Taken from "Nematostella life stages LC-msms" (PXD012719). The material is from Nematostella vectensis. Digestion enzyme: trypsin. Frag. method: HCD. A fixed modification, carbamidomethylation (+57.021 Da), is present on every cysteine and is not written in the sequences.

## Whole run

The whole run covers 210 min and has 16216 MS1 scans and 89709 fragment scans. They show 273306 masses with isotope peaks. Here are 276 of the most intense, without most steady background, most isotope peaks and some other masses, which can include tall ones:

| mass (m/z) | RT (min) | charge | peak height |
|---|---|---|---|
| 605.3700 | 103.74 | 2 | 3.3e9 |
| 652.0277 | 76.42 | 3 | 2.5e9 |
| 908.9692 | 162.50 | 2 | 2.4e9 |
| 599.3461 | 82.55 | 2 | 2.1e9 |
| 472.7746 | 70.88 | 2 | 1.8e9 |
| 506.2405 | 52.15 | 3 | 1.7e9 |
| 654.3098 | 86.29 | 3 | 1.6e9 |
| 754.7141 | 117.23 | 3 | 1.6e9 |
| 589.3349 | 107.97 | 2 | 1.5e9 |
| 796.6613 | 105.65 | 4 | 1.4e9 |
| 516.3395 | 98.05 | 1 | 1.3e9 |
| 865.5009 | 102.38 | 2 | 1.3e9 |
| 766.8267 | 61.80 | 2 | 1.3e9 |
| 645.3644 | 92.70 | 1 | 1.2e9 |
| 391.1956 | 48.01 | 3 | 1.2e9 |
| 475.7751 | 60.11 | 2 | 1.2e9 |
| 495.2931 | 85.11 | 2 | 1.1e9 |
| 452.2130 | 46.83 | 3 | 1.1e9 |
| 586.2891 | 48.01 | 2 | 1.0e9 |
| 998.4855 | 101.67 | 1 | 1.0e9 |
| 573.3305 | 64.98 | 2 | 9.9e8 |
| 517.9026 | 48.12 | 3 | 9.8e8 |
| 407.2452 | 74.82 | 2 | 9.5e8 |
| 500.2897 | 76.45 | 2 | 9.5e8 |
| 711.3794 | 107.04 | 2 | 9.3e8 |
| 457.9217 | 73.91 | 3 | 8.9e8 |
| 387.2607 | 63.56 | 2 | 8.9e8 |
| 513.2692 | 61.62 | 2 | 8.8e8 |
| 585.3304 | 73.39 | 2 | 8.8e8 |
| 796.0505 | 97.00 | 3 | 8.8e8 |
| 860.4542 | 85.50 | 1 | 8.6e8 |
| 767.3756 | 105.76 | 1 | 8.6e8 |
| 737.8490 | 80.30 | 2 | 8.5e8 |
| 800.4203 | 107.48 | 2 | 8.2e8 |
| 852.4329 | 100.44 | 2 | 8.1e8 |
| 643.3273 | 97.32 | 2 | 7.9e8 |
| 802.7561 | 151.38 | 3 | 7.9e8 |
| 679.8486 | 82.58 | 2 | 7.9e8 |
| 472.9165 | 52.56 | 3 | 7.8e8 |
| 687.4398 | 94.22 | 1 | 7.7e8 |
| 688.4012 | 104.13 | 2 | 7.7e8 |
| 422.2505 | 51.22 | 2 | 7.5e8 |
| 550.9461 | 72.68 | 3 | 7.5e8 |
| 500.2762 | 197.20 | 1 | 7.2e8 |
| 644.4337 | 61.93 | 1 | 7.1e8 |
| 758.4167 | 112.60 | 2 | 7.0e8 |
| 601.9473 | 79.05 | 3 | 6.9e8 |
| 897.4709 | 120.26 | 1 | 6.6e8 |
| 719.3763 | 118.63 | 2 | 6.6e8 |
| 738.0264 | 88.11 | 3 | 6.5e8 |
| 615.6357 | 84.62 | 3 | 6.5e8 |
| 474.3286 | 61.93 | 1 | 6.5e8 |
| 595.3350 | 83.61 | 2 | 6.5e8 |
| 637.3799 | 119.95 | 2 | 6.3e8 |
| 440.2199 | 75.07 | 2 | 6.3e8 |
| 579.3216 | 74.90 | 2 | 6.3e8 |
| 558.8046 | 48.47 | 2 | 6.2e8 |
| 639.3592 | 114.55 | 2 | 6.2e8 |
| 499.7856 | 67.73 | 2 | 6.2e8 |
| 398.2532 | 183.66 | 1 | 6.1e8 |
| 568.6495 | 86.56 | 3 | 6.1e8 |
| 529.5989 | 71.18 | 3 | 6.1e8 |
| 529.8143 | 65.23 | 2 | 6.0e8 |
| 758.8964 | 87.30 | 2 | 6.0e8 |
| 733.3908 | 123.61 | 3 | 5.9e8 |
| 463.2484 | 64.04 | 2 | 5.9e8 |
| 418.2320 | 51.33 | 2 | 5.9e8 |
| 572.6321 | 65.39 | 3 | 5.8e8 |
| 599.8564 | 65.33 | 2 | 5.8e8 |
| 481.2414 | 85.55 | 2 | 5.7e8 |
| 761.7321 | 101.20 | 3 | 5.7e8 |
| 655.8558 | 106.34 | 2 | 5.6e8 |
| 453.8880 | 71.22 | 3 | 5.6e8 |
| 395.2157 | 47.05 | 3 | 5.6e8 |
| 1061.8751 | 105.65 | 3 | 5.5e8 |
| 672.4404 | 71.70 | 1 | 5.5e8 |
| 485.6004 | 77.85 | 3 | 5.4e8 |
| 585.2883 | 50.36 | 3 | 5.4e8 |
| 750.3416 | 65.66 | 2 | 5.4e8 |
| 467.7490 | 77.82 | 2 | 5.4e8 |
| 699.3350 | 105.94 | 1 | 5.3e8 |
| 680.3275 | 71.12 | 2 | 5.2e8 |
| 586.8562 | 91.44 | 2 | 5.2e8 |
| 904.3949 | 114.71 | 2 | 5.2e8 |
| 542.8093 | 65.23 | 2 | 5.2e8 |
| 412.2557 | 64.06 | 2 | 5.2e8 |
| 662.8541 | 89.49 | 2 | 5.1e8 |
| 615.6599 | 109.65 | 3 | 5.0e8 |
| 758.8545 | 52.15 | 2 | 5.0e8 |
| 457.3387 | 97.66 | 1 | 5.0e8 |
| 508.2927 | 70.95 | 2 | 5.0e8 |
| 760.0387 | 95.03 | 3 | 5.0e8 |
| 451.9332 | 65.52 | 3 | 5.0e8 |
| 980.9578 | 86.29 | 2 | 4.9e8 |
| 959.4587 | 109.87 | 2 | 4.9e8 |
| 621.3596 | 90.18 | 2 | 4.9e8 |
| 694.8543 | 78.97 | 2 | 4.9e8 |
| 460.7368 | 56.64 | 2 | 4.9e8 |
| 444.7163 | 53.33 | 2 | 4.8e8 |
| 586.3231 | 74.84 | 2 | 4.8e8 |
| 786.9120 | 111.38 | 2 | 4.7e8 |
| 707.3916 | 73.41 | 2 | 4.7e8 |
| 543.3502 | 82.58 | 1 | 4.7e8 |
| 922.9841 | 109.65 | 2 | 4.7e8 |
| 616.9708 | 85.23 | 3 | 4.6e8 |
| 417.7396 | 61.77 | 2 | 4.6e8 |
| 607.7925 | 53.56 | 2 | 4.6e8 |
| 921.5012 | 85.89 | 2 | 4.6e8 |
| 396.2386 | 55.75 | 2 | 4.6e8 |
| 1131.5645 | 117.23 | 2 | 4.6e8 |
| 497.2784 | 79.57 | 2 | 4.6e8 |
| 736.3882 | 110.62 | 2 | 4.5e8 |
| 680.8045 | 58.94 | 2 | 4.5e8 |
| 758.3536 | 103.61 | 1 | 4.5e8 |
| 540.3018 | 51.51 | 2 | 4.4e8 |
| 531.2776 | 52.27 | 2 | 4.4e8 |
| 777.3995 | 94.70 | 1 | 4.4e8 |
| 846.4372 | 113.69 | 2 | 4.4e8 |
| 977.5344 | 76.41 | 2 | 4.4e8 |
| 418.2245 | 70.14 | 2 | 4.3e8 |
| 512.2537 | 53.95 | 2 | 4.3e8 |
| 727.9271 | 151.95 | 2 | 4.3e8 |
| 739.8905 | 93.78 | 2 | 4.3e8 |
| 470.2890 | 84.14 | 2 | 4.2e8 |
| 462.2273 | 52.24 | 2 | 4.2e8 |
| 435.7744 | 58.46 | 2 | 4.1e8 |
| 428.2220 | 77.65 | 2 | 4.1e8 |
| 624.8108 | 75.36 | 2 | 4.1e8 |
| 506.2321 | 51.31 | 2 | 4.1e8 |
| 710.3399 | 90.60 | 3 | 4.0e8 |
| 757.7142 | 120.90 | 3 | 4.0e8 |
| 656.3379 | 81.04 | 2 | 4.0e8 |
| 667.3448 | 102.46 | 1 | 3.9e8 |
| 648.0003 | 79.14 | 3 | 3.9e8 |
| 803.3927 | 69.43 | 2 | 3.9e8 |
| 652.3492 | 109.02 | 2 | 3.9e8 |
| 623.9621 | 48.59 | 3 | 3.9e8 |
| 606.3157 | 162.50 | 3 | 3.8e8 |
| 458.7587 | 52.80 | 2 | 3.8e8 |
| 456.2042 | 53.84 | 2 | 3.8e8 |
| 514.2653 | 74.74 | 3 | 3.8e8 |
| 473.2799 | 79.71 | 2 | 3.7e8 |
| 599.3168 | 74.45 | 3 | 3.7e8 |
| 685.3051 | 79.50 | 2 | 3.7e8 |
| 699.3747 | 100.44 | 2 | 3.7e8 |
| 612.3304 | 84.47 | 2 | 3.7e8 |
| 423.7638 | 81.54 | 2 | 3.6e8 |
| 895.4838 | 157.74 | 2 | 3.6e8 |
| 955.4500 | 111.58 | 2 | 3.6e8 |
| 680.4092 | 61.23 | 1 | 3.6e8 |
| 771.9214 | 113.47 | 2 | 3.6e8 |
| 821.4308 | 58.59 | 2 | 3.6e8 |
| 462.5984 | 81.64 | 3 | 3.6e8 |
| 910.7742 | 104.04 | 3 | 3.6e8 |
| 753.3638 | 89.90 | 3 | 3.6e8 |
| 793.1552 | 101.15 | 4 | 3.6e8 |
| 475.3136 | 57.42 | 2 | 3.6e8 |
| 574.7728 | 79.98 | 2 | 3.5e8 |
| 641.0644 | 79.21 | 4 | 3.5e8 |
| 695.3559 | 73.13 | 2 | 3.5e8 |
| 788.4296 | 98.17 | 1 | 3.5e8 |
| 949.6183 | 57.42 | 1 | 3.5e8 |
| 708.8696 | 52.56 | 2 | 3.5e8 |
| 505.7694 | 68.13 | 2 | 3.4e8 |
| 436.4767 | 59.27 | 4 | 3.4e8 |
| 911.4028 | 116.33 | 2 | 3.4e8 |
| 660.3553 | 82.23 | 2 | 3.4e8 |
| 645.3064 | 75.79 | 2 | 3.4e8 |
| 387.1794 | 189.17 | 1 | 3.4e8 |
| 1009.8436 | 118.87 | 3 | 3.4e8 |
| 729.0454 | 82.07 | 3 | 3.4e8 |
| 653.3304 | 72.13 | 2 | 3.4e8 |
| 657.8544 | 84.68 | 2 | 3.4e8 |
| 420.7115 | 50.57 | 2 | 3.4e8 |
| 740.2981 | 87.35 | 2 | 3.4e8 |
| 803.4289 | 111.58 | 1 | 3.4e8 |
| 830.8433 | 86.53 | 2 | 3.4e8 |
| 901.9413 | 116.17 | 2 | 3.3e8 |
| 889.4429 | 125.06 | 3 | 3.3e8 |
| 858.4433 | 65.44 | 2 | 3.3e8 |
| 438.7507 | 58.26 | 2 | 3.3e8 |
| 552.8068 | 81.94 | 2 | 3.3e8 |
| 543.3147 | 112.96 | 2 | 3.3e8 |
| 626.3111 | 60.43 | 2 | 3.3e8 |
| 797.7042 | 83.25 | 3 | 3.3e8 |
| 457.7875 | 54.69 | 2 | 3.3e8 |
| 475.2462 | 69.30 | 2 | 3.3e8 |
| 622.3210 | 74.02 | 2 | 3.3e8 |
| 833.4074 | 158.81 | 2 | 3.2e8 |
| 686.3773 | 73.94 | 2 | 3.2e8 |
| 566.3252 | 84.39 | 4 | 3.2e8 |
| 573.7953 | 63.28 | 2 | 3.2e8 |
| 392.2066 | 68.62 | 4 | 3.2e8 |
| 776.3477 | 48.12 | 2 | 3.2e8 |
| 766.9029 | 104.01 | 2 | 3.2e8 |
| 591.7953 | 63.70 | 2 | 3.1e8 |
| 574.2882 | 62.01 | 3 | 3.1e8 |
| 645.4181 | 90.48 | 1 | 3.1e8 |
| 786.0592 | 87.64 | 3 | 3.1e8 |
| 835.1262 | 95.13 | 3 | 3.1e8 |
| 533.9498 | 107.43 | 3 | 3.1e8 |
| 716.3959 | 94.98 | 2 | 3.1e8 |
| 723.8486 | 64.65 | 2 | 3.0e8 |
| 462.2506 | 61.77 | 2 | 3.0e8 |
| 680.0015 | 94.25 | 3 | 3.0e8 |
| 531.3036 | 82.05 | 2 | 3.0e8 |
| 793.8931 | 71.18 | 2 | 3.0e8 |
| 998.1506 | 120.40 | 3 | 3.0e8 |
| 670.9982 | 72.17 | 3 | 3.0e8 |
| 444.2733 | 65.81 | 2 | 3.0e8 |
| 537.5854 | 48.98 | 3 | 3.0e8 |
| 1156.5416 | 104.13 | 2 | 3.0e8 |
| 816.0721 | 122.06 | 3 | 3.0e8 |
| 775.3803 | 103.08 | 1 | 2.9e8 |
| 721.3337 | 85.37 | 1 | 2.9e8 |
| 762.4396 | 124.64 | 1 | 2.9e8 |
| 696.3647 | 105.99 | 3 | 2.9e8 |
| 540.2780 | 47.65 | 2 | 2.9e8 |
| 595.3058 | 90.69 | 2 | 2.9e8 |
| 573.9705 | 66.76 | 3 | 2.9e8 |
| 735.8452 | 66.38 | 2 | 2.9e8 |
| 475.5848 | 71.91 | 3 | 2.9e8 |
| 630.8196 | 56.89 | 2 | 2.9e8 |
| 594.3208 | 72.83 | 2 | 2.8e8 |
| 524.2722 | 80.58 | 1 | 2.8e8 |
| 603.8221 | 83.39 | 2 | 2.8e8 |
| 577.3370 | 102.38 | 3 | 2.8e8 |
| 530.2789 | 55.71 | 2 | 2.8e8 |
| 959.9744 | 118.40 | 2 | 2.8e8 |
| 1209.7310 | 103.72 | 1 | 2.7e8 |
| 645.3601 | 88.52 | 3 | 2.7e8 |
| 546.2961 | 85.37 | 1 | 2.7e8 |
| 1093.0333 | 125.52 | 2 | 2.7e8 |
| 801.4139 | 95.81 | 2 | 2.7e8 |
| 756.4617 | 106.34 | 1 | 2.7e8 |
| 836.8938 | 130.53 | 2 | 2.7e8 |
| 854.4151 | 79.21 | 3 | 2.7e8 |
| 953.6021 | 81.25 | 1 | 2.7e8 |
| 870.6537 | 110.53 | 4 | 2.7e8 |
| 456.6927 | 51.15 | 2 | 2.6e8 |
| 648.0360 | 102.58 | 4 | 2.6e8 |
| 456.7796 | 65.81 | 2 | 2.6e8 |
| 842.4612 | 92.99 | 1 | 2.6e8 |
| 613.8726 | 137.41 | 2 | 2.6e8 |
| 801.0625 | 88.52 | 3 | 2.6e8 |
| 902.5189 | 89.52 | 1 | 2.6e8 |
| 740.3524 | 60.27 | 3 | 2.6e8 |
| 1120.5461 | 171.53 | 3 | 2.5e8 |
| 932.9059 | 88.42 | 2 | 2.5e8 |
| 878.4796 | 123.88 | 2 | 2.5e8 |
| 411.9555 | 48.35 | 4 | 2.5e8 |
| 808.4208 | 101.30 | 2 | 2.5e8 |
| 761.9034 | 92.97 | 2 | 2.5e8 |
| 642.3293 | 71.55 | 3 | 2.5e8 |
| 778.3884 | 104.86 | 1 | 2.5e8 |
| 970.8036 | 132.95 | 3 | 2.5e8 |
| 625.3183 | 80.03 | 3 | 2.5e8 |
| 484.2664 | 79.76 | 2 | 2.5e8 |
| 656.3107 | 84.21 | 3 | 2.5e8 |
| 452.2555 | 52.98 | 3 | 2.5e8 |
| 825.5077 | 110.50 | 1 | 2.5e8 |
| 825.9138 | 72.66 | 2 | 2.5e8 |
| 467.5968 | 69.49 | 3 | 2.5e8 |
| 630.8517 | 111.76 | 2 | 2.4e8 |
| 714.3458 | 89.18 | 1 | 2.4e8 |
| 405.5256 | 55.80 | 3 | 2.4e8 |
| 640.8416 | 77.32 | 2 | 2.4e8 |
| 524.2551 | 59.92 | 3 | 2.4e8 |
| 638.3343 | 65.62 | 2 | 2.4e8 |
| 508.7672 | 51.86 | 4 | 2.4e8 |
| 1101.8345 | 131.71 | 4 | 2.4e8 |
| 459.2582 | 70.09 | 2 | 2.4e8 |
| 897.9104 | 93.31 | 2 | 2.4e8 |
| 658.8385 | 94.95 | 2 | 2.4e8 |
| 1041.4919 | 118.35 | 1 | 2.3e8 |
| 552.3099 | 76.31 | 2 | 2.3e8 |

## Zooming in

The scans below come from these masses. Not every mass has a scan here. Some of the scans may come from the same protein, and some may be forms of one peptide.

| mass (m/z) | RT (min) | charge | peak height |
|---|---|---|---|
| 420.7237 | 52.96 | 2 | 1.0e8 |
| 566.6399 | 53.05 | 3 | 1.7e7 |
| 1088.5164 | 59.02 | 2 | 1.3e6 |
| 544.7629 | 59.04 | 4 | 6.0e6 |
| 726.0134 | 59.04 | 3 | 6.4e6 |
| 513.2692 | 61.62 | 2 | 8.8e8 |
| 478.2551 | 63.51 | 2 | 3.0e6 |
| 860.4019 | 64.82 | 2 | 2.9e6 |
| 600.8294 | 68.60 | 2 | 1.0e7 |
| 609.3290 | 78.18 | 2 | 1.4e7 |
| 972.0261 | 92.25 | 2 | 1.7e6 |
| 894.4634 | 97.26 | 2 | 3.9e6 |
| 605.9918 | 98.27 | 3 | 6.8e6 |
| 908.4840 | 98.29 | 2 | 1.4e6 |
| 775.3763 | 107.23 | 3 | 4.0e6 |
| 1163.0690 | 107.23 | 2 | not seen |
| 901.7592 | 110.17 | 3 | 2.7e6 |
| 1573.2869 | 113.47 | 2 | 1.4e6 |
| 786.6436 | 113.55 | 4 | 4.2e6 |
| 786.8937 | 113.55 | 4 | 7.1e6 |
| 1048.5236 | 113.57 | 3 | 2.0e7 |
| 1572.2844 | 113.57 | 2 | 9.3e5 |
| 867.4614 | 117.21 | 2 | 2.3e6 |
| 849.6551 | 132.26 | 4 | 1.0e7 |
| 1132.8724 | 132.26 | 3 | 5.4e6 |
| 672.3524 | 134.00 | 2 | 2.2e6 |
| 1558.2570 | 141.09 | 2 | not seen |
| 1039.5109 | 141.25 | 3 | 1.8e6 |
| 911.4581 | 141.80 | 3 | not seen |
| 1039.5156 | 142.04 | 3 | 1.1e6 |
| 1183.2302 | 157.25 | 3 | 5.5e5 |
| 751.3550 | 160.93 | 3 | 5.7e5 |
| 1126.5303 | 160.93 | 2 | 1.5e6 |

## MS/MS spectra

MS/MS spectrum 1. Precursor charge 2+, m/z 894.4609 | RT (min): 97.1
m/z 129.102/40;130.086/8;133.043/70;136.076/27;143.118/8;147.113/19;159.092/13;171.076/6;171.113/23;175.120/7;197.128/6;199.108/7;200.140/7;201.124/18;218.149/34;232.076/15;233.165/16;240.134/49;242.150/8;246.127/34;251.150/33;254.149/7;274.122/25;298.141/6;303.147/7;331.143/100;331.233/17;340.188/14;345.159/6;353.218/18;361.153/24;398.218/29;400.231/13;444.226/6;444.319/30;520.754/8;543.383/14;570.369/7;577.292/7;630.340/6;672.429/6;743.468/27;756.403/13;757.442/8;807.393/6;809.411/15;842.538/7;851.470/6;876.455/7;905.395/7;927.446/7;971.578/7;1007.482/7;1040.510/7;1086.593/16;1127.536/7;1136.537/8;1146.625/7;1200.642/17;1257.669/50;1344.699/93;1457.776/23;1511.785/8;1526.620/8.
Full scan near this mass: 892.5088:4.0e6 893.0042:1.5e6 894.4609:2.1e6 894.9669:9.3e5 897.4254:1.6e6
Match: VACLSGNDEVAEVLIAK (99%)
From: Fibronectin type 3 and ankyrin repeat domains protein 1 (NEMVEDRAFT_v1g171519, A7SK80)
What each peak is: 331.143: b3, 1344.699: y13, 133.043: immonium C(cam), 1257.669: y12, 129.102: y1-H2O, 246.127: int(CL-CO), 218.149: y2, 444.319: y4, 743.468: y7, 274.122: int(CL), 361.153: int(CLS), 1457.776: y14, 171.113: b2, 147.113: y1, 201.124: y2-NH3, 1200.642: y11, 331.233: y3, 1086.593: y10, 232.076: int(AC), 809.411: y15²⁺, 543.383: y5, 130.086: y1-NH3, 143.118: a2, 971.578: y9, 303.147: a3, 200.140: y2-H2O, 842.538: y8, 672.429: y6, 345.159: int(ACL), 444.226: b4

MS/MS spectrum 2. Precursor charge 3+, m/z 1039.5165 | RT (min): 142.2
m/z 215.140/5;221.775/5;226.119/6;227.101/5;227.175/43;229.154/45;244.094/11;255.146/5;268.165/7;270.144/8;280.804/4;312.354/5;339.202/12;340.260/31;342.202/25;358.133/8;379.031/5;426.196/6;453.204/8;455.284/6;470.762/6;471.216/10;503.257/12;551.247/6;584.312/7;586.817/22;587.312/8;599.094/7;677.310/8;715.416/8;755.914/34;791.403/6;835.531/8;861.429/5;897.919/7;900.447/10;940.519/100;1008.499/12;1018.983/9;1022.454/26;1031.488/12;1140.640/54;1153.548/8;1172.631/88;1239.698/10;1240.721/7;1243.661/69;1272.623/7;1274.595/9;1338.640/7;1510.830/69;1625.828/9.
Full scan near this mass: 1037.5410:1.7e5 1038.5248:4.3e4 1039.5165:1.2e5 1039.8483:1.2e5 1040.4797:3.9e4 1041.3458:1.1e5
Match: ENNIIYAVYGDMGYSNAVSLPQLVQEAR selected as M+2 (85%)
From: Purple acid phosphatase (NEMVEDRAFT_v1g208279, A7S863)
What each peak is: 940.519: y8, 1140.640: y10, 503.257: y4, 339.202: int(LPQ), 244.094: b2, 1239.698: y11, 900.447: b8-NH3, 471.216: b4, 715.416: y6, 453.204: b4-H2O, 358.133: b3, 584.312: b5, 470.762: y8²⁺

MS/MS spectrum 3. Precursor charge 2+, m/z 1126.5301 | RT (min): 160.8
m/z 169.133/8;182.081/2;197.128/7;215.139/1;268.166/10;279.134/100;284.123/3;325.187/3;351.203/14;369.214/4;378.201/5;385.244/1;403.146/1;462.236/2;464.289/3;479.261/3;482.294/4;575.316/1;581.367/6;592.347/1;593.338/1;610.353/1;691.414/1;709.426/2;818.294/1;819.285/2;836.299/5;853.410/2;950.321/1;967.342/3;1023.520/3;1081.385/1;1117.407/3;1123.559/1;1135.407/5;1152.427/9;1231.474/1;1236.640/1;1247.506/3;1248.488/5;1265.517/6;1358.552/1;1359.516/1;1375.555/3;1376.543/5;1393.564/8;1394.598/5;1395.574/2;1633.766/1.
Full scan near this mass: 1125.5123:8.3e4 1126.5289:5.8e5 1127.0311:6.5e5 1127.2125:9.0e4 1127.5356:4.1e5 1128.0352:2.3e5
Match: DADTGDNFMNAIQPVATLVPY (99%)
From: Purple acid phosphatase (NEMVEDRAFT_v1g208279, A7S863)
What each peak is: 279.134: y2, 268.166: int(PVA), 1152.427: b11, 169.133: int(PV-CO), 1393.564: b13, 197.128: int(PV), 1265.517: b12, 581.367: int(PVATLV), 1376.543: b13-NH3, 1135.407: b11-NH3, 836.299: b8, 1248.488: b12-NH3, 378.201: y3, 369.214: int(PVAT), 482.294: int(PVATL), 325.187: int(QPV), 1247.506: b12-H2O, 1375.555: b13-H2O, 967.342: b9, 819.285: b8-NH3, 182.081: y1, 1081.385: b10, 403.146: b4, 818.294: b8-H2O, 950.321: b9-NH3, 385.244: int(VATL), 215.139: int(TL)

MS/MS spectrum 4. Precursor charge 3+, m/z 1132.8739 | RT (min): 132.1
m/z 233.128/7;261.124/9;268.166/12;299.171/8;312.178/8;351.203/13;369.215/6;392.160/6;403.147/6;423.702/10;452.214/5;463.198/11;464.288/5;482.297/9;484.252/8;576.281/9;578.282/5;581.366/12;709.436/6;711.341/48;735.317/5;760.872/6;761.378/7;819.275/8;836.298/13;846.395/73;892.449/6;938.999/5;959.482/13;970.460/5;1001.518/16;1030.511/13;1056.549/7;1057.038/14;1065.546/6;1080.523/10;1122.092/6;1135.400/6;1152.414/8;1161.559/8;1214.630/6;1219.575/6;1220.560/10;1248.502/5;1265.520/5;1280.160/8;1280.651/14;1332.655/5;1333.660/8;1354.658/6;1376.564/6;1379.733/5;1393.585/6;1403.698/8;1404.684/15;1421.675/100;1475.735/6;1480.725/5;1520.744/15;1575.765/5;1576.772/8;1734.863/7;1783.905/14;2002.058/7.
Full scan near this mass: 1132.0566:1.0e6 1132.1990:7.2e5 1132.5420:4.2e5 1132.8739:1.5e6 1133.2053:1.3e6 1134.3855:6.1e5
Match: DADTGDNFMNAIQPVATLVPYMALPGNHEHR selected as M+2 (99%)
From: Purple acid phosphatase (NEMVEDRAFT_v1g208279, A7S863)
What each peak is: 1421.675: y12, 846.395: y7, 711.341: y12²⁺, 1001.518: y18²⁺, 1520.744: y13, 1280.651: y23²⁺+i, 1057.038: y19-NH3²⁺, 1030.511: y9, 836.298: b8, 959.482: y8, 581.366: int(PVATLV), 268.166: int(PVA), 463.198: int(PYMA), 423.702: y7²⁺, 261.124: int(PY), 482.297: int(PVATL), 1152.414: b11, 1161.559: y10, 819.275: b8-NH3, 1280.160: y23²⁺, 299.171: int(NAI), 312.178: y2, 2002.058: y18, 1056.549: y19-H2O²⁺, 761.378: y13²⁺+i, 1734.863: y15, 233.128: int(PY-CO), 369.215: int(PVAT), 1135.400: b11-NH3, 1393.585: b13, 403.147: b4, 1065.546: y19²⁺, 1122.092: y20²⁺, 1214.630: y22²⁺, 1376.564: b13-NH3, 760.872: y13²⁺, 1265.520: b12, 578.282: y4, 1248.502: b12-NH3

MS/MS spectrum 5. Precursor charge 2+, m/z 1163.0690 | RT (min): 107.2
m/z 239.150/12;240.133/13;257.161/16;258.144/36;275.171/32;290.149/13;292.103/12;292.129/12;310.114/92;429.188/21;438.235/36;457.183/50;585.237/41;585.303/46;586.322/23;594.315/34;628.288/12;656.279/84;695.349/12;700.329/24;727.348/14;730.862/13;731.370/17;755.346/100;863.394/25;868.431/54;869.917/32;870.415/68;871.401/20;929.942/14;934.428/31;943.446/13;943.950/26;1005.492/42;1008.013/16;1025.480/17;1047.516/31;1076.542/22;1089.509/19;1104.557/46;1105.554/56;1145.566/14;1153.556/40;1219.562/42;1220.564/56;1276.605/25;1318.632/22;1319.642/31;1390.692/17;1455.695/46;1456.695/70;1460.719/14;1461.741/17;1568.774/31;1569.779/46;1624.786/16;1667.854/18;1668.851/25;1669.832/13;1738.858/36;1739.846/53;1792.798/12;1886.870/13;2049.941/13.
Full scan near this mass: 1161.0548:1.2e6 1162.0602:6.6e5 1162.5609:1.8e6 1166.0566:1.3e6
Match: DGHFQAVIHVGDLAYDFYQK selected as M+2 (99%)
From: Purple acid phosphatase (NEMVEDRAFT_v1g208279, A7S863)
What each peak is: 755.346: b7, 310.114: b3, 656.279: b6, 1456.695: y12+i, 870.415: b16²⁺+i, 1105.554: b10+i, 1220.564: y10+i, 868.431: b8, 457.183: b4, 1569.779: y13+i, 1104.557: b10, 585.303: y4, 1455.695: y12, 1219.562: y10, 1005.492: b9, 585.237: b5, 1153.556: prec-NH3²⁺, 438.235: y3, 258.144: y2-NH3, 869.917: b16²⁺, 275.171: y2, 1047.516: y8, 1568.774: y13, 1319.642: y11+i, 934.428: y7, 943.950: b17²⁺+i, 863.394: y6, 1668.851: y14+i, 1276.605: b12, 700.329: y5, 1318.632: y11, 429.188: a4, 1667.854: y14, 731.370: b14²⁺+i, 257.161: y2-H2O, 727.348: a7, 1460.719: b14, 943.446: b17²⁺, 730.862: b14²⁺, 292.103: b3-H2O, 628.288: a6, 695.349: b13²⁺, 292.129: int(YQ)

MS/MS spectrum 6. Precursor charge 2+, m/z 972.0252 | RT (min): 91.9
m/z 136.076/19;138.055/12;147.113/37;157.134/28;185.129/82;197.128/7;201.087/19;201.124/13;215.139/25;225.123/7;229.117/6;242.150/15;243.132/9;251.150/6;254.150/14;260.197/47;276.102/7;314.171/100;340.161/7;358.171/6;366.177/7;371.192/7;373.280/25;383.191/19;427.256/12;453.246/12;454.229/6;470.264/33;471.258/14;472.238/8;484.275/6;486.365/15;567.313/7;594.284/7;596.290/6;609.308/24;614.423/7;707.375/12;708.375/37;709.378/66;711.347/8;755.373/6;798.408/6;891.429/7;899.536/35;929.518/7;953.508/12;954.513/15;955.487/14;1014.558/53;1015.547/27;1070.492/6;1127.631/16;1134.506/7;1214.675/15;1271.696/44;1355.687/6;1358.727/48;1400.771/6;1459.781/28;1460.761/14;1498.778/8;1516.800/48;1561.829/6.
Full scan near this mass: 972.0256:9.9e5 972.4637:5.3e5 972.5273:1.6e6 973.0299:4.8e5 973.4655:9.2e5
Match: LAELGTSGSIDGNNQLIIK (99%)
From: Eukaryotic translation initiation factor 2 subunit 2 (NEMVEDRAFT_v1g229337, A7S3Z5)
What each peak is: 314.171: b3, 185.129: b2, 1014.558: y9, 1358.727: y13, 1516.800: y15, 260.197: y2, 1271.696: y12, 147.113: y1, 899.536: y8, 157.134: a2, 1459.781: y14, 373.280: y3, 215.139: int(EL-CO), 201.087: int(AE), 1127.631: y10, 1214.675: y11, 242.150: int(QL), 486.365: y4, 201.124: int(SI), 427.256: b4, 243.132: int(EL), 1498.778: y15-H2O, 614.423: y5, 567.313: b6-H2O, 225.123: int(EL-H2O), 371.192: int(AELG), 798.408: b9-H2O, 229.117: int(ID), 484.275: b5

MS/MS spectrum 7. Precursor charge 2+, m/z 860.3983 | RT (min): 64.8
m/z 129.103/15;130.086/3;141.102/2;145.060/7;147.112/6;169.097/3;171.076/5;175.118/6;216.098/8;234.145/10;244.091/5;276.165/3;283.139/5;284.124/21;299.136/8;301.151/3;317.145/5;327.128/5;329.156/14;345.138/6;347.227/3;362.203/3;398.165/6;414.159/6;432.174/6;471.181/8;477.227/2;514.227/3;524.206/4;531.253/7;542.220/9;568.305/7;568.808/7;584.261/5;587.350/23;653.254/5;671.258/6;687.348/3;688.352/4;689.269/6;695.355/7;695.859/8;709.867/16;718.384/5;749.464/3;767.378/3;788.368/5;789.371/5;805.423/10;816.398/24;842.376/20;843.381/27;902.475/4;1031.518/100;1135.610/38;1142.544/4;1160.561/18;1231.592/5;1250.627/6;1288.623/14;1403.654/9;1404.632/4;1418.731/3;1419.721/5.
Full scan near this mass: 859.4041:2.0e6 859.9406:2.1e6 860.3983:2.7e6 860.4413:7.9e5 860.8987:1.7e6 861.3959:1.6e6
Match: SGATDGAEPESMPLTTR (99%)
From: Uncharacterized protein (NEMVEDRAFT_v1g239594, A7RNI5)
What each peak is: 1031.518: y9, 587.350: y5, 1160.561: y10, 1288.623: y12, 805.423: y7, 542.220: b7-H2O, 1403.654: y13, 299.136: b4-H2O, 216.098: b3, 471.181: b6-H2O, 145.060: b2, 671.258: b8-H2O, 345.138: int(GATD), 689.269: b8, 432.174: b5, 414.159: b5-H2O, 175.118: y1, 317.145: b4, 718.384: y6, 788.368: y15²⁺, 1231.592: y11, 244.091: int(DGA), 1142.544: y10-H2O, 276.165: y2

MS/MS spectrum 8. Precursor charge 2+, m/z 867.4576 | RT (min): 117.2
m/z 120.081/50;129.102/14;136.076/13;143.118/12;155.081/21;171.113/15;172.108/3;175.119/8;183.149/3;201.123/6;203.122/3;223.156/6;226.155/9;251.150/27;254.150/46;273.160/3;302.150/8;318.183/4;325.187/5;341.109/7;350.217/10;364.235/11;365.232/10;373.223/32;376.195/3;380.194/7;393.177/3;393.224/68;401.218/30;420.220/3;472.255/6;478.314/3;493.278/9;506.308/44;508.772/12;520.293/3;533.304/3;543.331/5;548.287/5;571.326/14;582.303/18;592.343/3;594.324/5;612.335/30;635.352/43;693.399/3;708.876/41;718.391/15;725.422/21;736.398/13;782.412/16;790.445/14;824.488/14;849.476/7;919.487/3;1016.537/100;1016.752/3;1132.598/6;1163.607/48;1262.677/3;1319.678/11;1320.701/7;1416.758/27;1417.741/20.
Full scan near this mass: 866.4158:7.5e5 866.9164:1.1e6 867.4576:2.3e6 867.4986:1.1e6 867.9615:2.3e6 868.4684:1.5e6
Match: AVFPGVFPEGSILSASR (90%)
From: Phospholipase A-2-activating protein (NEMVEDRAFT_v1g170954, A7SIH5)
What each peak is: 1016.537: y10, 120.081: immonium F, 1163.607: y11, 254.150: int(PGV), 708.876: y14²⁺, 401.218: int(VFPG), 1416.758: y14, 155.081: int(PG), 582.303: y11²⁺, 782.412: y15²⁺, 171.113: b2, 718.391: b7, 571.326: b6, 790.445: y8, 508.772: y10²⁺, 143.118: a2, 302.150: int(FPG), 175.119: y1, 201.123: int(SI), 472.255: b5, 543.331: a6, 318.183: b3, 533.304: y5, 420.220: y4, 919.487: y9, 1262.677: y12

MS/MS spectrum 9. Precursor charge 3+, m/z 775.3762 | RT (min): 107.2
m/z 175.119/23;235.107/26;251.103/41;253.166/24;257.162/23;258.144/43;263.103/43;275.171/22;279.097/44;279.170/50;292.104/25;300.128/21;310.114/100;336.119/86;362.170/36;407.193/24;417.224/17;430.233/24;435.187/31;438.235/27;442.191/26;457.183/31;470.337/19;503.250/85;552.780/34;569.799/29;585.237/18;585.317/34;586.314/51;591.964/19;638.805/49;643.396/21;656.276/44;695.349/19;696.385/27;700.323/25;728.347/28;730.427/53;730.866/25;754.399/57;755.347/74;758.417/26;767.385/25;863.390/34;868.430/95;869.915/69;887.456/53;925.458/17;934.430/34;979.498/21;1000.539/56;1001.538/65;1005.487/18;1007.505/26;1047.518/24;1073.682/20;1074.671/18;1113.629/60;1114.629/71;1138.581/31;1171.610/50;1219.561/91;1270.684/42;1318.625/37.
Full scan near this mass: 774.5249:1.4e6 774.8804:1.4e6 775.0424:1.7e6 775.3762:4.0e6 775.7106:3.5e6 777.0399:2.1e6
Match: DGHFQAVIHVGDLAYDFYQK selected as M+1 (99%)
From: Purple acid phosphatase (NEMVEDRAFT_v1g208279, A7S863)
What each peak is: 310.114: b3, 868.430: b8, 1219.561: y10, 503.250: b9²⁺, 755.347: b7, 869.915: b16²⁺, 638.805: b12²⁺, 656.276: b6, 279.097: int(YD), 258.144: y2-NH3, 263.103: int(DF), 251.103: int(YD-CO), 1318.625: y11, 934.430: y7, 552.780: b10²⁺, 863.390: y6, 457.183: b4, 728.347: y12²⁺, 438.235: y3, 235.107: int(AY), 1007.505: y17²⁺, 700.323: y5, 730.866: b14²⁺, 292.104: b3-H2O, 1047.518: y8, 257.162: y2-H2O, 275.171: y2, 695.349: b13²⁺, 1005.487: b9, 585.237: b5, 925.458: y16-NH3²⁺

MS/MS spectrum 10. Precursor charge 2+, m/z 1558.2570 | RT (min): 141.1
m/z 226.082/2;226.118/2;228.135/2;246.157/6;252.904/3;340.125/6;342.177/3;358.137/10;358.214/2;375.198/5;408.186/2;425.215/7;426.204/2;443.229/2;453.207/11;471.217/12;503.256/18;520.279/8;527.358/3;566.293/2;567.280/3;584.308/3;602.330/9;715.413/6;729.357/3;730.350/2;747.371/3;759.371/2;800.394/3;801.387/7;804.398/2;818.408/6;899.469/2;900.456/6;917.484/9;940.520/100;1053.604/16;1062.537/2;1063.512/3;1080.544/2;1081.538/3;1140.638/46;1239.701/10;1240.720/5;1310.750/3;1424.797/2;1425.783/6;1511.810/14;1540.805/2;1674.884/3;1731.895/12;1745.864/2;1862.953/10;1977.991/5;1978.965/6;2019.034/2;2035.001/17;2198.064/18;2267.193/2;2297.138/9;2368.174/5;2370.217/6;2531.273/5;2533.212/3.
Match: ENNIIYAVYGDMGYSNAVSLPQLVQEAR selected as M+1 (99%)
From: Purple acid phosphatase (NEMVEDRAFT_v1g208279, A7S863)
What each peak is: 940.520: y8, 1140.638: y10, 503.256: y4, 2198.064: y20, 2035.001: y19, 1053.604: y9, 1511.810: y14, 1731.895: y16, 471.217: b4, 453.207: b4-H2O, 1239.701: y11, 1862.953: y17, 358.137: b3, 602.330: y5, 2297.138: y21, 917.484: b8, 801.387: b7-NH3, 340.125: b3-H2O, 715.413: y6, 900.456: b8-NH3, 818.408: b7, 246.157: y2, 2368.174: y22, 1977.991: y18, 375.198: y3, 2531.273: y23, 1310.750: y12, 800.394: b7-H2O, 747.371: b6, 342.177: int(NNI), 567.280: b5-NH3, 584.308: b5, 729.357: b6-H2O, 1081.538: b9+i, 1063.512: b9-NH3, 1674.884: y15, 1424.797: y13, 226.118: int(PQ), 730.350: b6-NH3, 899.469: b8-H2O, 228.135: int(NI), 566.293: b5-H2O, 1080.544: b9, 1062.537: b9-H2O, 226.082: b2-H2O, 443.229: a4

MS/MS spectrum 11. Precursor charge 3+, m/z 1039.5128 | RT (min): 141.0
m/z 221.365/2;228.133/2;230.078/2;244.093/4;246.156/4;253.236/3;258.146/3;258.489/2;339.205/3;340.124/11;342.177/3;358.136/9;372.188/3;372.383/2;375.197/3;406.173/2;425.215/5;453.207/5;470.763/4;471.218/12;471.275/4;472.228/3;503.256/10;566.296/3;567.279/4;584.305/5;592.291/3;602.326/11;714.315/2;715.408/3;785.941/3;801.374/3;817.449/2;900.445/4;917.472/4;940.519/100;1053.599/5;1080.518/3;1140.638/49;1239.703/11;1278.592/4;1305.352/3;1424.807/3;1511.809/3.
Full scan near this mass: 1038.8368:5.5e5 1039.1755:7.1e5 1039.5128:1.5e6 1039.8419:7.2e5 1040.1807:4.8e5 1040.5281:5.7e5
Match: ENNIIYAVYGDMGYSNAVSLPQLVQEAR selected as M+2 (98%)
From: Purple acid phosphatase (NEMVEDRAFT_v1g208279, A7S863)
What each peak is: 940.519: y8, 1140.638: y10, 471.218: b4, 1239.703: y11, 340.124: b3-H2O, 602.326: y5, 503.256: y4, 358.136: b3, 453.207: b4-H2O, 584.305: b5, 1053.599: y9, 917.472: b8, 470.763: y8²⁺, 246.156: y2, 900.445: b8-NH3, 244.093: b2, 567.279: b5-NH3, 342.177: int(NNI), 375.197: y3, 258.146: int(AVS), 1080.518: b9, 1511.809: y14, 566.296: b5-H2O, 801.374: b7-NH3, 372.188: int(SNAV), 715.408: y6, 339.205: int(LPQ), 228.133: int(NI)

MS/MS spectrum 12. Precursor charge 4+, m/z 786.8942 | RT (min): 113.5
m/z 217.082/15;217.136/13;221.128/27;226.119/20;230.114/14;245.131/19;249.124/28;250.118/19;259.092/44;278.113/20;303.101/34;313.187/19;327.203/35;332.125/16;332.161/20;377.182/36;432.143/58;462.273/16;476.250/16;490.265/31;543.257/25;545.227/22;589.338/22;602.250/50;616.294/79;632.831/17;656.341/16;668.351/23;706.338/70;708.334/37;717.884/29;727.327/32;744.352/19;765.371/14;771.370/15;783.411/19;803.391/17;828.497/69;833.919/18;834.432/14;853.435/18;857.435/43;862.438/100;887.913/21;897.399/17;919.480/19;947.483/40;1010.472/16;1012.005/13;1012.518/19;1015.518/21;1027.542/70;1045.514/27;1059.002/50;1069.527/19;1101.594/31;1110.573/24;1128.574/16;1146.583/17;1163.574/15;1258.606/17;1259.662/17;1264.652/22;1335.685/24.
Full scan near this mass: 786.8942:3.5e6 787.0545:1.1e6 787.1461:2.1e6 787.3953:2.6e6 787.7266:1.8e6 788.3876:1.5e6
Match: IVNYVTQSTDEGLGTMVAYGTDPDRLSLK selected as M+1 (95%)
From: Purple acid phosphatase (NEMVEDRAFT_v1g208279, A7S863)
What each peak is: 862.438: y16²⁺, 1027.542: y9-NH3, 828.497: y7, 947.483: y18²⁺, 377.182: int(VNY), 327.203: b3, 490.265: b4, 1101.594: y10, 717.884: y13²⁺, 1335.685: y12, 668.351: y12²⁺, 1264.652: y11, 589.338: b5, 783.411: y14²⁺, 1069.527: y20²⁺, 833.919: y15²⁺, 853.435: y16-H2O²⁺, 632.831: y11²⁺, 462.273: a4, 476.250: int(VNYV), 1163.574: y22²⁺, 1012.005: y19²⁺

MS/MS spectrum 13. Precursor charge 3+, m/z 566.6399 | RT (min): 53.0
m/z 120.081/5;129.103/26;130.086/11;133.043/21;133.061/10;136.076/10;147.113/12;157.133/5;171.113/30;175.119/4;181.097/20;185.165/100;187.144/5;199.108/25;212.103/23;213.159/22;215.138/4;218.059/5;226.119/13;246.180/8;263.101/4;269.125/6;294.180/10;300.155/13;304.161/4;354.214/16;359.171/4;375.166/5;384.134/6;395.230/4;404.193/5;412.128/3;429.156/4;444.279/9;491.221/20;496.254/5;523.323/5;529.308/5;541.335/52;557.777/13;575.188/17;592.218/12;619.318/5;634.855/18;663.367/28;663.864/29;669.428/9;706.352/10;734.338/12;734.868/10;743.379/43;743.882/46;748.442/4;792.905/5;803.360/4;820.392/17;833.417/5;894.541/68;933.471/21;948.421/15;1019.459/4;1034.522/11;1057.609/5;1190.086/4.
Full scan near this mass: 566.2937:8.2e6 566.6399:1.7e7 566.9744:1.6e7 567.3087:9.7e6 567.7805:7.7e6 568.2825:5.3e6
Match: IVCGPNYPQKPPTVK (99%)
From: UBC core domain-containing protein (NEMVEDRAFT_v1g195236, A7T0T9)
What each peak is: 185.165: a2, 894.541: y8, 541.335: y5, 743.882: y13²⁺+i, 743.379: y13²⁺, 171.113: int(PT-CO), 663.864: y12²⁺+i, 663.367: y12²⁺, 129.103: y1-H2O, 199.108: int(PT), 212.103: int(PN), 213.159: b2, 133.043: immonium C(cam), 181.097: int(PT-H2O), 634.855: y11²⁺, 354.214: int(PQK), 226.119: int(PQ), 147.113: y1, 130.086: y1-NH3, 734.868: y13-NH3²⁺, 136.076: immonium Y, 444.279: y4, 669.428: y6, 246.180: y2, 269.125: int(GPN), 792.905: y14²⁺, 1057.609: y9, 529.308: y9²⁺, 218.059: int(CG), 523.323: y5-H2O, 375.166: int(PNY), 395.230: int(PPTV), 429.156: int(CGPN)

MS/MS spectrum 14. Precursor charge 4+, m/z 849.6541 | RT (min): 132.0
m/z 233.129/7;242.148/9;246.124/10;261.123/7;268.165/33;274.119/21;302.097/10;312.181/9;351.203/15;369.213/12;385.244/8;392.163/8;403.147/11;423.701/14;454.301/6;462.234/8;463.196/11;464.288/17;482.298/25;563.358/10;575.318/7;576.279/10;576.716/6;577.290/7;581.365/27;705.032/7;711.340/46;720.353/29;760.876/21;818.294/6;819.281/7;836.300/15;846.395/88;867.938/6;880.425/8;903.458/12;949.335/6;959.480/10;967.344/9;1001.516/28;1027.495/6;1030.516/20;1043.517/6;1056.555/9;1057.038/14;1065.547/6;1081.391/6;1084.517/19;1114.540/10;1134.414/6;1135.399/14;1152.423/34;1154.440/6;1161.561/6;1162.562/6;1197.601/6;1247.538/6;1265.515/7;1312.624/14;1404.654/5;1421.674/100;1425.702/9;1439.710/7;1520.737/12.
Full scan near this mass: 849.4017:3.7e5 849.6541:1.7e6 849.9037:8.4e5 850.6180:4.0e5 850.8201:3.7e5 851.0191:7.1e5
Match: DADTGDNFMNAIQPVATLVPYMALPGNHEHR selected as M+1 (99%)
From: Purple acid phosphatase (NEMVEDRAFT_v1g208279, A7S863)
What each peak is: 1421.674: y12, 846.395: y7, 711.340: y12²⁺, 1152.423: b11, 268.165: int(PVA), 1001.516: y18²⁺, 581.365: int(PVATLV), 482.298: int(PVATL), 760.876: y13²⁺, 1030.516: y9, 836.300: b8, 1057.038: y19-NH3²⁺, 423.701: y7²⁺, 1135.399: b11-NH3, 1520.737: y13, 903.458: y16²⁺, 369.213: int(PVAT), 403.147: b4, 959.480: y8, 302.097: b3, 242.148: int(IQ), 312.181: y2, 1056.555: y19-H2O²⁺, 967.344: b9, 385.244: int(VATL), 392.163: int(PYM), 233.129: int(PY-CO), 1265.515: b12, 819.281: b8-NH3, 261.123: int(PY), 1081.391: b10, 1162.562: y10+i, 1134.414: b11-H2O, 818.294: b8-H2O, 867.938: y15²⁺, 1161.561: y10, 949.335: b9-H2O, 1065.547: y19²⁺, 1404.654: y12-NH3

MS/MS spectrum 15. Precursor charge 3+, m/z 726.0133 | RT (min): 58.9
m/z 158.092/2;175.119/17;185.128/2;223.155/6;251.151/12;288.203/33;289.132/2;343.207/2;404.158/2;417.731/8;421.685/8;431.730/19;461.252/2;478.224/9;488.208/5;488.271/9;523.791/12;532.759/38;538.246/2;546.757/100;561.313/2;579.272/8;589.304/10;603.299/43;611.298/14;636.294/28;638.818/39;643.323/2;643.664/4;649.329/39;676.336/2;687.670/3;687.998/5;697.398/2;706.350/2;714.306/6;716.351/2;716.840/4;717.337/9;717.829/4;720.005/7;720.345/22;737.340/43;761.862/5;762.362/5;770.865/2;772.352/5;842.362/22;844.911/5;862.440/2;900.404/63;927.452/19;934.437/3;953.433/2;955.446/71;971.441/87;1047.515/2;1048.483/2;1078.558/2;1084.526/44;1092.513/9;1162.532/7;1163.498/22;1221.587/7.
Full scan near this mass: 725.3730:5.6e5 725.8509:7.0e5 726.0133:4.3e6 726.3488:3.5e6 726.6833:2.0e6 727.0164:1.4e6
Match: DDTRPEQIHLAYTGTSSER (99%)
From: Purple acid phosphatase (NEMVEDRAFT_v1g208279, A7S863)
What each peak is: 546.757: b9²⁺, 971.441: y9, 955.446: b8, 900.404: y8, 1084.526: y10, 737.340: y7, 603.299: b10²⁺, 638.818: b11²⁺, 649.329: y17³⁺, 636.294: y6, 720.345: b12²⁺, 842.362: b7, 927.452: a8, 175.119: y1, 611.298: y11²⁺, 251.151: int(IH), 1092.513: b9, 478.224: y4, 579.272: y5, 421.685: b7²⁺, 720.005: prec-H2O³⁺, 1221.587: y11, 714.306: b6, 223.155: int(IH-CO), 488.208: b4, 762.362: b13-NH3²⁺, 844.911: y15²⁺, 687.998: y18³⁺+i, 761.862: b13-H2O²⁺, 687.670: y18³⁺, 770.865: b13²⁺, 953.433: y9-H2O, 538.246: b9-NH3²⁺, 158.092: y1-NH3, 185.128: int(LA)

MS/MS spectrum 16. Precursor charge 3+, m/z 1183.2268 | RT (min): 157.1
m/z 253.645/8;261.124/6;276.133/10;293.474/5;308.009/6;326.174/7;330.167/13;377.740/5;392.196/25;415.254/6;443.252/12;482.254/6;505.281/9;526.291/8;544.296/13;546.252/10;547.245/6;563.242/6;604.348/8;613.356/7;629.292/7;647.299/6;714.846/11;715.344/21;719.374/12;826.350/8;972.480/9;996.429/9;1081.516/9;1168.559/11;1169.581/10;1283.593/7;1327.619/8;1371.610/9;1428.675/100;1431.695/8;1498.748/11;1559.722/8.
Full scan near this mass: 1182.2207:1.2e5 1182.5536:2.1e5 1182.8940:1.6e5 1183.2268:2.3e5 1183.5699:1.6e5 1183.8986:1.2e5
Match: SIELTPEGYVTYGELFDAMPYSNTFDVLNMK selected as M+3 (90%)
From: 5'-nucleotidase (NEMVEDRAFT_v1g184899, A7S2K3)
What each peak is: 1428.675: y12, 392.196: y3, 715.344: y12²⁺+i, 330.167: b3, 544.296: b5, 443.252: b4, 719.374: y6, 1168.559: y10, 714.846: y12²⁺, 546.252: int(PEGYV), 505.281: y4, 972.480: b9-H2O, 1559.722: y13, 526.291: b5-H2O, 604.348: y5, 647.299: int(PEGYVT), 261.124: y2-NH3, 563.242: int(PYSNT), 415.254: a4

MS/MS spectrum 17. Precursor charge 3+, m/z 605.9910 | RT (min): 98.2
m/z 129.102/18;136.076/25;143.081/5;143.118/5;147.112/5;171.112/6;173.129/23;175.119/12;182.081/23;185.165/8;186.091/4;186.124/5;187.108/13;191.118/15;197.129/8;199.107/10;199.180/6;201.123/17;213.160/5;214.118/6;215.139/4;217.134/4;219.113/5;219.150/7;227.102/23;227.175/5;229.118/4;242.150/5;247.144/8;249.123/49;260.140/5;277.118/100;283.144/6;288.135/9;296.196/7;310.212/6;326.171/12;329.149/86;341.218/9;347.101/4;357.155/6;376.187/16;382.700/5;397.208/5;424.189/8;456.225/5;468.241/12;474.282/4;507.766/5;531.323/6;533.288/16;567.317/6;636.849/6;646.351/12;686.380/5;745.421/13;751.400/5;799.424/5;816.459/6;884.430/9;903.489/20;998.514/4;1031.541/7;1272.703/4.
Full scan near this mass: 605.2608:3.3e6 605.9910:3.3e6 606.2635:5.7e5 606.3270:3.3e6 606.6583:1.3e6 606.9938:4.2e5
Match: FAPEVAAVQSAVDDLKR (99%)
From: 5'-nucleotidase (NEMVEDRAFT_v1g184899, A7S2K3)
What each peak is: 903.489: y8, 533.288: y15³⁺, 191.118: a2, 745.421: y6, 175.119: y1, 646.351: y5, 1031.541: y9, 636.849: y12²⁺, 816.459: y7, 531.323: y4, 686.380: y13²⁺, 799.424: y15²⁺, 507.766: y9-NH3²⁺, 219.113: b2, 1272.703: y12

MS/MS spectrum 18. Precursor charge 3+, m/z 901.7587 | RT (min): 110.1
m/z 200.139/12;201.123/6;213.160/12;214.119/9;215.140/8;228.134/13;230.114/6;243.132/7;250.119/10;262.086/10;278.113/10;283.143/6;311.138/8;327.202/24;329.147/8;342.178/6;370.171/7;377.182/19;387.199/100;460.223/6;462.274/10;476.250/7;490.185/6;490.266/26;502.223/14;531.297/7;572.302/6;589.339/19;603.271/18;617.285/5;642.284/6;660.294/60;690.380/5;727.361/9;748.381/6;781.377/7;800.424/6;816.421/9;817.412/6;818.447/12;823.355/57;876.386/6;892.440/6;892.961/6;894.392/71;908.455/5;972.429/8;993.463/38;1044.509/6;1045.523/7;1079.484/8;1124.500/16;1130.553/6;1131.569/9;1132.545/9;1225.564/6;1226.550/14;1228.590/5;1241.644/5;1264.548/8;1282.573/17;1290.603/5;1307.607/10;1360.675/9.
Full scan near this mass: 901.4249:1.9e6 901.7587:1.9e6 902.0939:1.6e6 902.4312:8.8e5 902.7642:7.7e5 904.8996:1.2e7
Match: IVNYVTQSTDEGLGTMVAYGTDPDR selected as M+1 (99%)
From: Purple acid phosphatase (NEMVEDRAFT_v1g208279, A7S863)
What each peak is: 387.199: y3, 894.392: y8, 660.294: y6, 823.355: y7, 993.463: y9, 490.266: b4, 327.202: b3, 377.182: int(VNY), 589.339: b5, 603.271: y5, 1282.573: y12, 1124.500: y10, 502.223: y4, 228.134: int(GLG), 818.447: b7, 213.160: b2, 250.119: int(NY-CO), 462.274: a4, 278.113: int(NY), 1307.607: b12, 214.119: int(VN), 1264.548: y12-H2O, 370.171: y3-NH3, 476.250: int(VNYV), 572.302: b5-NH3, 201.123: int(VT), 876.386: y8-H2O, 800.424: b7-H2O, 1225.564: y11, 230.114: int(TQ), 642.284: y6-H2O, 690.380: b6, 1290.603: b12-NH3

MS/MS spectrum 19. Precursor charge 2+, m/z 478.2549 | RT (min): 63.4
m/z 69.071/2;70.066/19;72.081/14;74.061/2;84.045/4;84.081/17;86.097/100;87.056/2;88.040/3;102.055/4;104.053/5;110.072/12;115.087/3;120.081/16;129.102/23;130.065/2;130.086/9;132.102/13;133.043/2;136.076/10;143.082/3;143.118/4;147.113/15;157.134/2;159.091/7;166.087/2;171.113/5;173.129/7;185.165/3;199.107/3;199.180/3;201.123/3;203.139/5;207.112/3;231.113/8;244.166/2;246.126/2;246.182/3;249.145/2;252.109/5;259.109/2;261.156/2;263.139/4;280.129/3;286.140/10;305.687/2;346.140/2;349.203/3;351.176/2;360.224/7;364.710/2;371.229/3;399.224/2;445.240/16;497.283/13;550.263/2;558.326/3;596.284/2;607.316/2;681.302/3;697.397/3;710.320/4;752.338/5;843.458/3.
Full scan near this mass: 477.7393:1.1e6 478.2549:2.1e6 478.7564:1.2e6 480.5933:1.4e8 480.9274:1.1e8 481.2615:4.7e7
Match: [-17.0265]-QFSIHNVK (99%)
From: Purple acid phosphatase (NEMVEDRAFT_v1g208279, A7S863)
What each peak is: 86.097: immonium L/I, 129.102: y1-H2O, 84.081: immonium K-NH3, 120.081: immonium F, 147.113: y1, 72.081: immonium V, 497.283: y4, 110.072: immonium H, 130.086: y1-NH3, 231.113: a2, 173.129: int(SI-CO), 360.224: y3, 252.109: int(HN), 84.045: a1, 710.320: b6, 201.123: int(SI), 349.203: y6²⁺, 697.397: y6, 246.182: y2, 346.140: b3, 87.056: immonium N, 249.145: y4²⁺, 596.284: b5, 351.176: int(HNV), 259.109: b2, 305.687: y5²⁺

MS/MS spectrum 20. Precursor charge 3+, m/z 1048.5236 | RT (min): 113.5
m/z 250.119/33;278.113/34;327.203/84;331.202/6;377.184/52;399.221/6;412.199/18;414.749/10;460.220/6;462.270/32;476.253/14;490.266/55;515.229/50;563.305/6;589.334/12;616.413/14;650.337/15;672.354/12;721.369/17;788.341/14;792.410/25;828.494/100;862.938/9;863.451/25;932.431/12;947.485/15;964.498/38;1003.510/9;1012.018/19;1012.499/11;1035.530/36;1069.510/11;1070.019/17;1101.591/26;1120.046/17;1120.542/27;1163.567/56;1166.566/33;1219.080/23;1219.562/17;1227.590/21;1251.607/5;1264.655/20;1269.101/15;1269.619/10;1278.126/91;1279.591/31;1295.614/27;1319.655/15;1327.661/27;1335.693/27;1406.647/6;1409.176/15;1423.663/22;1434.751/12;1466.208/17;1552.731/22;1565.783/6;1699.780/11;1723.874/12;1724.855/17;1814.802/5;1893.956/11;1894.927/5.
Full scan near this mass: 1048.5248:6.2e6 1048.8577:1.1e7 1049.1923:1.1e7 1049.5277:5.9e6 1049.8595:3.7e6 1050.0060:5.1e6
Match: IVNYVTQSTDEGLGTMVAYGTDPDRLSLK (99%)
From: Purple acid phosphatase (NEMVEDRAFT_v1g208279, A7S863)
What each peak is: 828.494: y7, 1278.126: y24²⁺, 327.203: b3, 1163.567: y22²⁺, 490.266: b4, 377.184: int(VNY), 278.113: int(NY), 250.119: int(NY-CO), 462.270: a4, 1327.661: y25²⁺, 1120.542: y21²⁺+i, 1335.693: y12, 1101.591: y10, 1219.080: y23-NH3²⁺, 1227.590: y23²⁺, 1264.655: y11, 1012.018: y19²⁺, 1070.019: y20²⁺+i, 1466.208: y27²⁺, 1120.046: y21²⁺, 947.485: y18²⁺, 1409.176: y26²⁺, 1269.101: y24-H2O²⁺, 476.253: int(VNYV), 616.413: y5, 1723.874: y16, 1434.751: y13, 589.334: b5, 1069.510: y20²⁺, 1893.956: y18, 414.749: y7²⁺, 1269.619: y24-NH3²⁺, 1003.510: y19-NH3²⁺, 1565.783: y14

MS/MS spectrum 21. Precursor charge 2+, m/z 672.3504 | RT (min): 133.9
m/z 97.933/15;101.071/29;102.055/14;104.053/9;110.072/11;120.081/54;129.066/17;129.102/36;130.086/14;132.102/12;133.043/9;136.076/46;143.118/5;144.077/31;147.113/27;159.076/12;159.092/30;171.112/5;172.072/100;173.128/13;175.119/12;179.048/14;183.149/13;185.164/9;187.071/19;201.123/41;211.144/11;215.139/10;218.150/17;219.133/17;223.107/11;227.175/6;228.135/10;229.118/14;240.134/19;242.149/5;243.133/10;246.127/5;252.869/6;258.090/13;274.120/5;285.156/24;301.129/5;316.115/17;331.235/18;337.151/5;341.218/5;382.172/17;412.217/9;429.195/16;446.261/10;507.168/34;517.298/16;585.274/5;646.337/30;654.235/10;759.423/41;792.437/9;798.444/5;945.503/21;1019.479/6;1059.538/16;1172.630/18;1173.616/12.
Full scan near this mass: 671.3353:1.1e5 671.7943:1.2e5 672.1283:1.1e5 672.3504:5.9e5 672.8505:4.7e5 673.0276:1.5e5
Match: [+43.0058]-QLNWLEADLAK (90%)
From: Purple acid phosphatase (NEMVEDRAFT_v1g208279, A7S863)
What each peak is: 172.072: b1, 759.423: y7, 201.123: y2-NH3, 129.102: y1-H2O, 144.077: a1, 159.092: immonium W, 646.337: y6, 101.071: immonium Q, 147.113: y1, 285.156: b2, 945.503: y8, 187.071: int(AD), 1172.630: y10, 331.235: y3, 382.172: b3-NH3, 316.115: int(EAD), 218.150: y2, 429.195: int(LEAD), 517.298: y5, 1059.538: y9, 130.086: y1-NH3, 229.118: int(DL), 102.055: immonium E, 159.076: int(AD-CO), 228.135: int(LN), 243.133: int(LE), 215.139: int(LE-CO), 446.261: y4, 585.274: b4, 301.129: int(NW)

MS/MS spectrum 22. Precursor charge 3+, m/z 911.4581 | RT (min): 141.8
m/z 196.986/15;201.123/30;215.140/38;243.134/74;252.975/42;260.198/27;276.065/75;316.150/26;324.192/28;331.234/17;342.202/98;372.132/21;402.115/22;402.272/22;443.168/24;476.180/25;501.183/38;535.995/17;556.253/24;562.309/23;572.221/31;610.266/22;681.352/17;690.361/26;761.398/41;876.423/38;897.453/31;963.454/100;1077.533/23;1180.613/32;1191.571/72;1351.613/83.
Match: none found

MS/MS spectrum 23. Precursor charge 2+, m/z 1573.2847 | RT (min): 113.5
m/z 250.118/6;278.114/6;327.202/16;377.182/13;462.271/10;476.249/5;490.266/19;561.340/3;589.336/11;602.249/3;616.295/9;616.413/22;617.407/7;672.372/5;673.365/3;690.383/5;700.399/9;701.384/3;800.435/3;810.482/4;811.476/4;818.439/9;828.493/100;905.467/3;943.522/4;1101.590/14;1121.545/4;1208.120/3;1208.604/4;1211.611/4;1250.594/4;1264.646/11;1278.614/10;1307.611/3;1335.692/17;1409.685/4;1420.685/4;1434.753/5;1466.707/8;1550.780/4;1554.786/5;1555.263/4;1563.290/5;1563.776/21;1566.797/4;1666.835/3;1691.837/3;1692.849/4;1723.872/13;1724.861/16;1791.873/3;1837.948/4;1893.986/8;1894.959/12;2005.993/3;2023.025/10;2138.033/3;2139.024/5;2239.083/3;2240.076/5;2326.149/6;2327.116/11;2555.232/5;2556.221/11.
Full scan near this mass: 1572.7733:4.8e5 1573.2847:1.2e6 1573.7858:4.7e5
Match: IVNYVTQSTDEGLGTMVAYGTDPDRLSLK selected as M+2 (99%)
From: Purple acid phosphatase (NEMVEDRAFT_v1g208279, A7S863)
What each peak is: 828.493: y7, 616.413: y5, 1563.776: prec-NH3²⁺, 490.266: b4, 1335.692: y12, 1724.861: y16+i, 327.202: b3, 1101.590: y10, 377.182: int(VNY), 1723.872: y16, 1264.646: y11, 2556.221: y24+i, 589.336: b5, 462.271: a4, 2023.025: y19, 818.439: b7, 1893.986: y18, 250.118: int(NY-CO), 278.114: int(NY), 2326.149: y22, 1434.753: y13, 2139.024: y20+i, 2240.076: y21+i, 2555.232: y24, 672.372: b6-H2O, 1563.290: prec-H2O²⁺, 476.249: int(VNYV), 690.383: b6, 810.482: y7-H2O, 1250.594: b11, 943.522: y8, 1121.545: b10, 811.476: y7-NH3, 1420.685: b13, 1307.611: b12, 673.365: b6-NH3, 2239.083: y21, 2005.993: y19-NH3, 905.467: b8, 1666.835: y15, 800.435: b7-H2O, 2138.033: y20, 561.340: a5, 1791.873: b17-NH3

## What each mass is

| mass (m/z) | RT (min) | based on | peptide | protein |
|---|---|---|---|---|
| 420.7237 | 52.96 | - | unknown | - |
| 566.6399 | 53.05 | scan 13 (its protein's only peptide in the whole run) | IVCGPNYPQKPPTVK | UBC core domain-containing protein (A7T0T9) (rests on one peptide) |
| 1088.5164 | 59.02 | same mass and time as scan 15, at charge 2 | DDTRPEQIHLAYTGTSSER | Purple acid phosphatase (A7S863) |
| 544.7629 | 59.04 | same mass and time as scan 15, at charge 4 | DDTRPEQIHLAYTGTSSER | Purple acid phosphatase (A7S863) |
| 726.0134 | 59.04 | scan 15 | DDTRPEQIHLAYTGTSSER | Purple acid phosphatase (A7S863) |
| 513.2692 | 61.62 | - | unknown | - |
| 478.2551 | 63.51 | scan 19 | [-17.0265]-QFSIHNVK | Purple acid phosphatase (A7S863) |
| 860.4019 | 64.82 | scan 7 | SGATDGAEPESMPLTTR | Uncharacterized protein (A7RNI5) |
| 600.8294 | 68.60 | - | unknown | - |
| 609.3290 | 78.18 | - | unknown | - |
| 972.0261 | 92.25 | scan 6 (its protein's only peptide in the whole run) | LAELGTSGSIDGNNQLIIK | Eukaryotic translation initiation factor 2 subunit 2 (A7S3Z5) (rests on one peptide) |
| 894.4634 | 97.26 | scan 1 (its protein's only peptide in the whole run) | VACLSGNDEVAEVLIAK | Fibronectin type 3 and ankyrin repeat domains protein 1 (A7SK80) (rests on one peptide) |
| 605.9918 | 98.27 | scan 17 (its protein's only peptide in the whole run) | FAPEVAAVQSAVDDLKR | 5'-nucleotidase (A7S2K3) (rests on one peptide) |
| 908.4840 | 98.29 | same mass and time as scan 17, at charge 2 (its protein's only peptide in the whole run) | FAPEVAAVQSAVDDLKR | 5'-nucleotidase (A7S2K3) (rests on one peptide) |
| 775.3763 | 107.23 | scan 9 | DGHFQAVIHVGDLAYDFYQK selected as M+1 | Purple acid phosphatase (A7S863) |
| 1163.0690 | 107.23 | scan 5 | DGHFQAVIHVGDLAYDFYQK selected as M+2 | Purple acid phosphatase (A7S863) |
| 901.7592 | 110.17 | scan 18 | IVNYVTQSTDEGLGTMVAYGTDPDR selected as M+1 | Purple acid phosphatase (A7S863) |
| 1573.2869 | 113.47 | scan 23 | IVNYVTQSTDEGLGTMVAYGTDPDRLSLK selected as M+2 | Purple acid phosphatase (A7S863) |
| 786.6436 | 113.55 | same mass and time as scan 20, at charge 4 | IVNYVTQSTDEGLGTMVAYGTDPDRLSLK | Purple acid phosphatase (A7S863) |
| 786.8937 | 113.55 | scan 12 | IVNYVTQSTDEGLGTMVAYGTDPDRLSLK selected as M+1 | Purple acid phosphatase (A7S863) |
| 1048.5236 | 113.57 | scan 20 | IVNYVTQSTDEGLGTMVAYGTDPDRLSLK | Purple acid phosphatase (A7S863) |
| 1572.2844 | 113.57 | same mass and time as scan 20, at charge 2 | IVNYVTQSTDEGLGTMVAYGTDPDRLSLK | Purple acid phosphatase (A7S863) |
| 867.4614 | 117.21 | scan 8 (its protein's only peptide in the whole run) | AVFPGVFPEGSILSASR | Phospholipase A-2-activating protein (A7SIH5) (rests on one peptide) |
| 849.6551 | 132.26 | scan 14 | DADTGDNFMNAIQPVATLVPYMALPGNHEHR selected as M+1 | Purple acid phosphatase (A7S863) |
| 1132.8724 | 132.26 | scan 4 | DADTGDNFMNAIQPVATLVPYMALPGNHEHR selected as M+2 | Purple acid phosphatase (A7S863) |
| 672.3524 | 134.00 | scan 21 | [+43.0058]-QLNWLEADLAK | Purple acid phosphatase (A7S863) |
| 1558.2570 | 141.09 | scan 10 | ENNIIYAVYGDMGYSNAVSLPQLVQEAR selected as M+1 | Purple acid phosphatase (A7S863) |
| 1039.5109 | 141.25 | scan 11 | ENNIIYAVYGDMGYSNAVSLPQLVQEAR selected as M+2 | Purple acid phosphatase (A7S863) |
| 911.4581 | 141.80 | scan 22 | unknown | - |
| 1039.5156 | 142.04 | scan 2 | ENNIIYAVYGDMGYSNAVSLPQLVQEAR selected as M+2 | Purple acid phosphatase (A7S863) |
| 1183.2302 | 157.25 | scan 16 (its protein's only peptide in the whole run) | SIELTPEGYVTYGELFDAMPYSNTFDVLNMK selected as M+3 | 5'-nucleotidase (A7S2K3) (rests on one peptide) |
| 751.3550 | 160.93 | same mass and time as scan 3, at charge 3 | DADTGDNFMNAIQPVATLVPY | Purple acid phosphatase (A7S863) |
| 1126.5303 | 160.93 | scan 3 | DADTGDNFMNAIQPVATLVPY | Purple acid phosphatase (A7S863) |

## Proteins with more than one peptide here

- Scans 2, 3, 4, 5, 9, 10, 11, 12, 14, 15, 18, 19, 20, 21 and 23: 9 peptides of Purple acid phosphatase (NEMVEDRAFT_v1g208279, A7S863). These scans cover residues 19-66, 98-105, 136-214 and 272-282 of its 447 residues.
- Scans 16 and 17: 2 peptides of 5'-nucleotidase (NEMVEDRAFT_v1g184899, A7S2K3). These scans cover residues 197-213 and 405-435 of its 584 residues.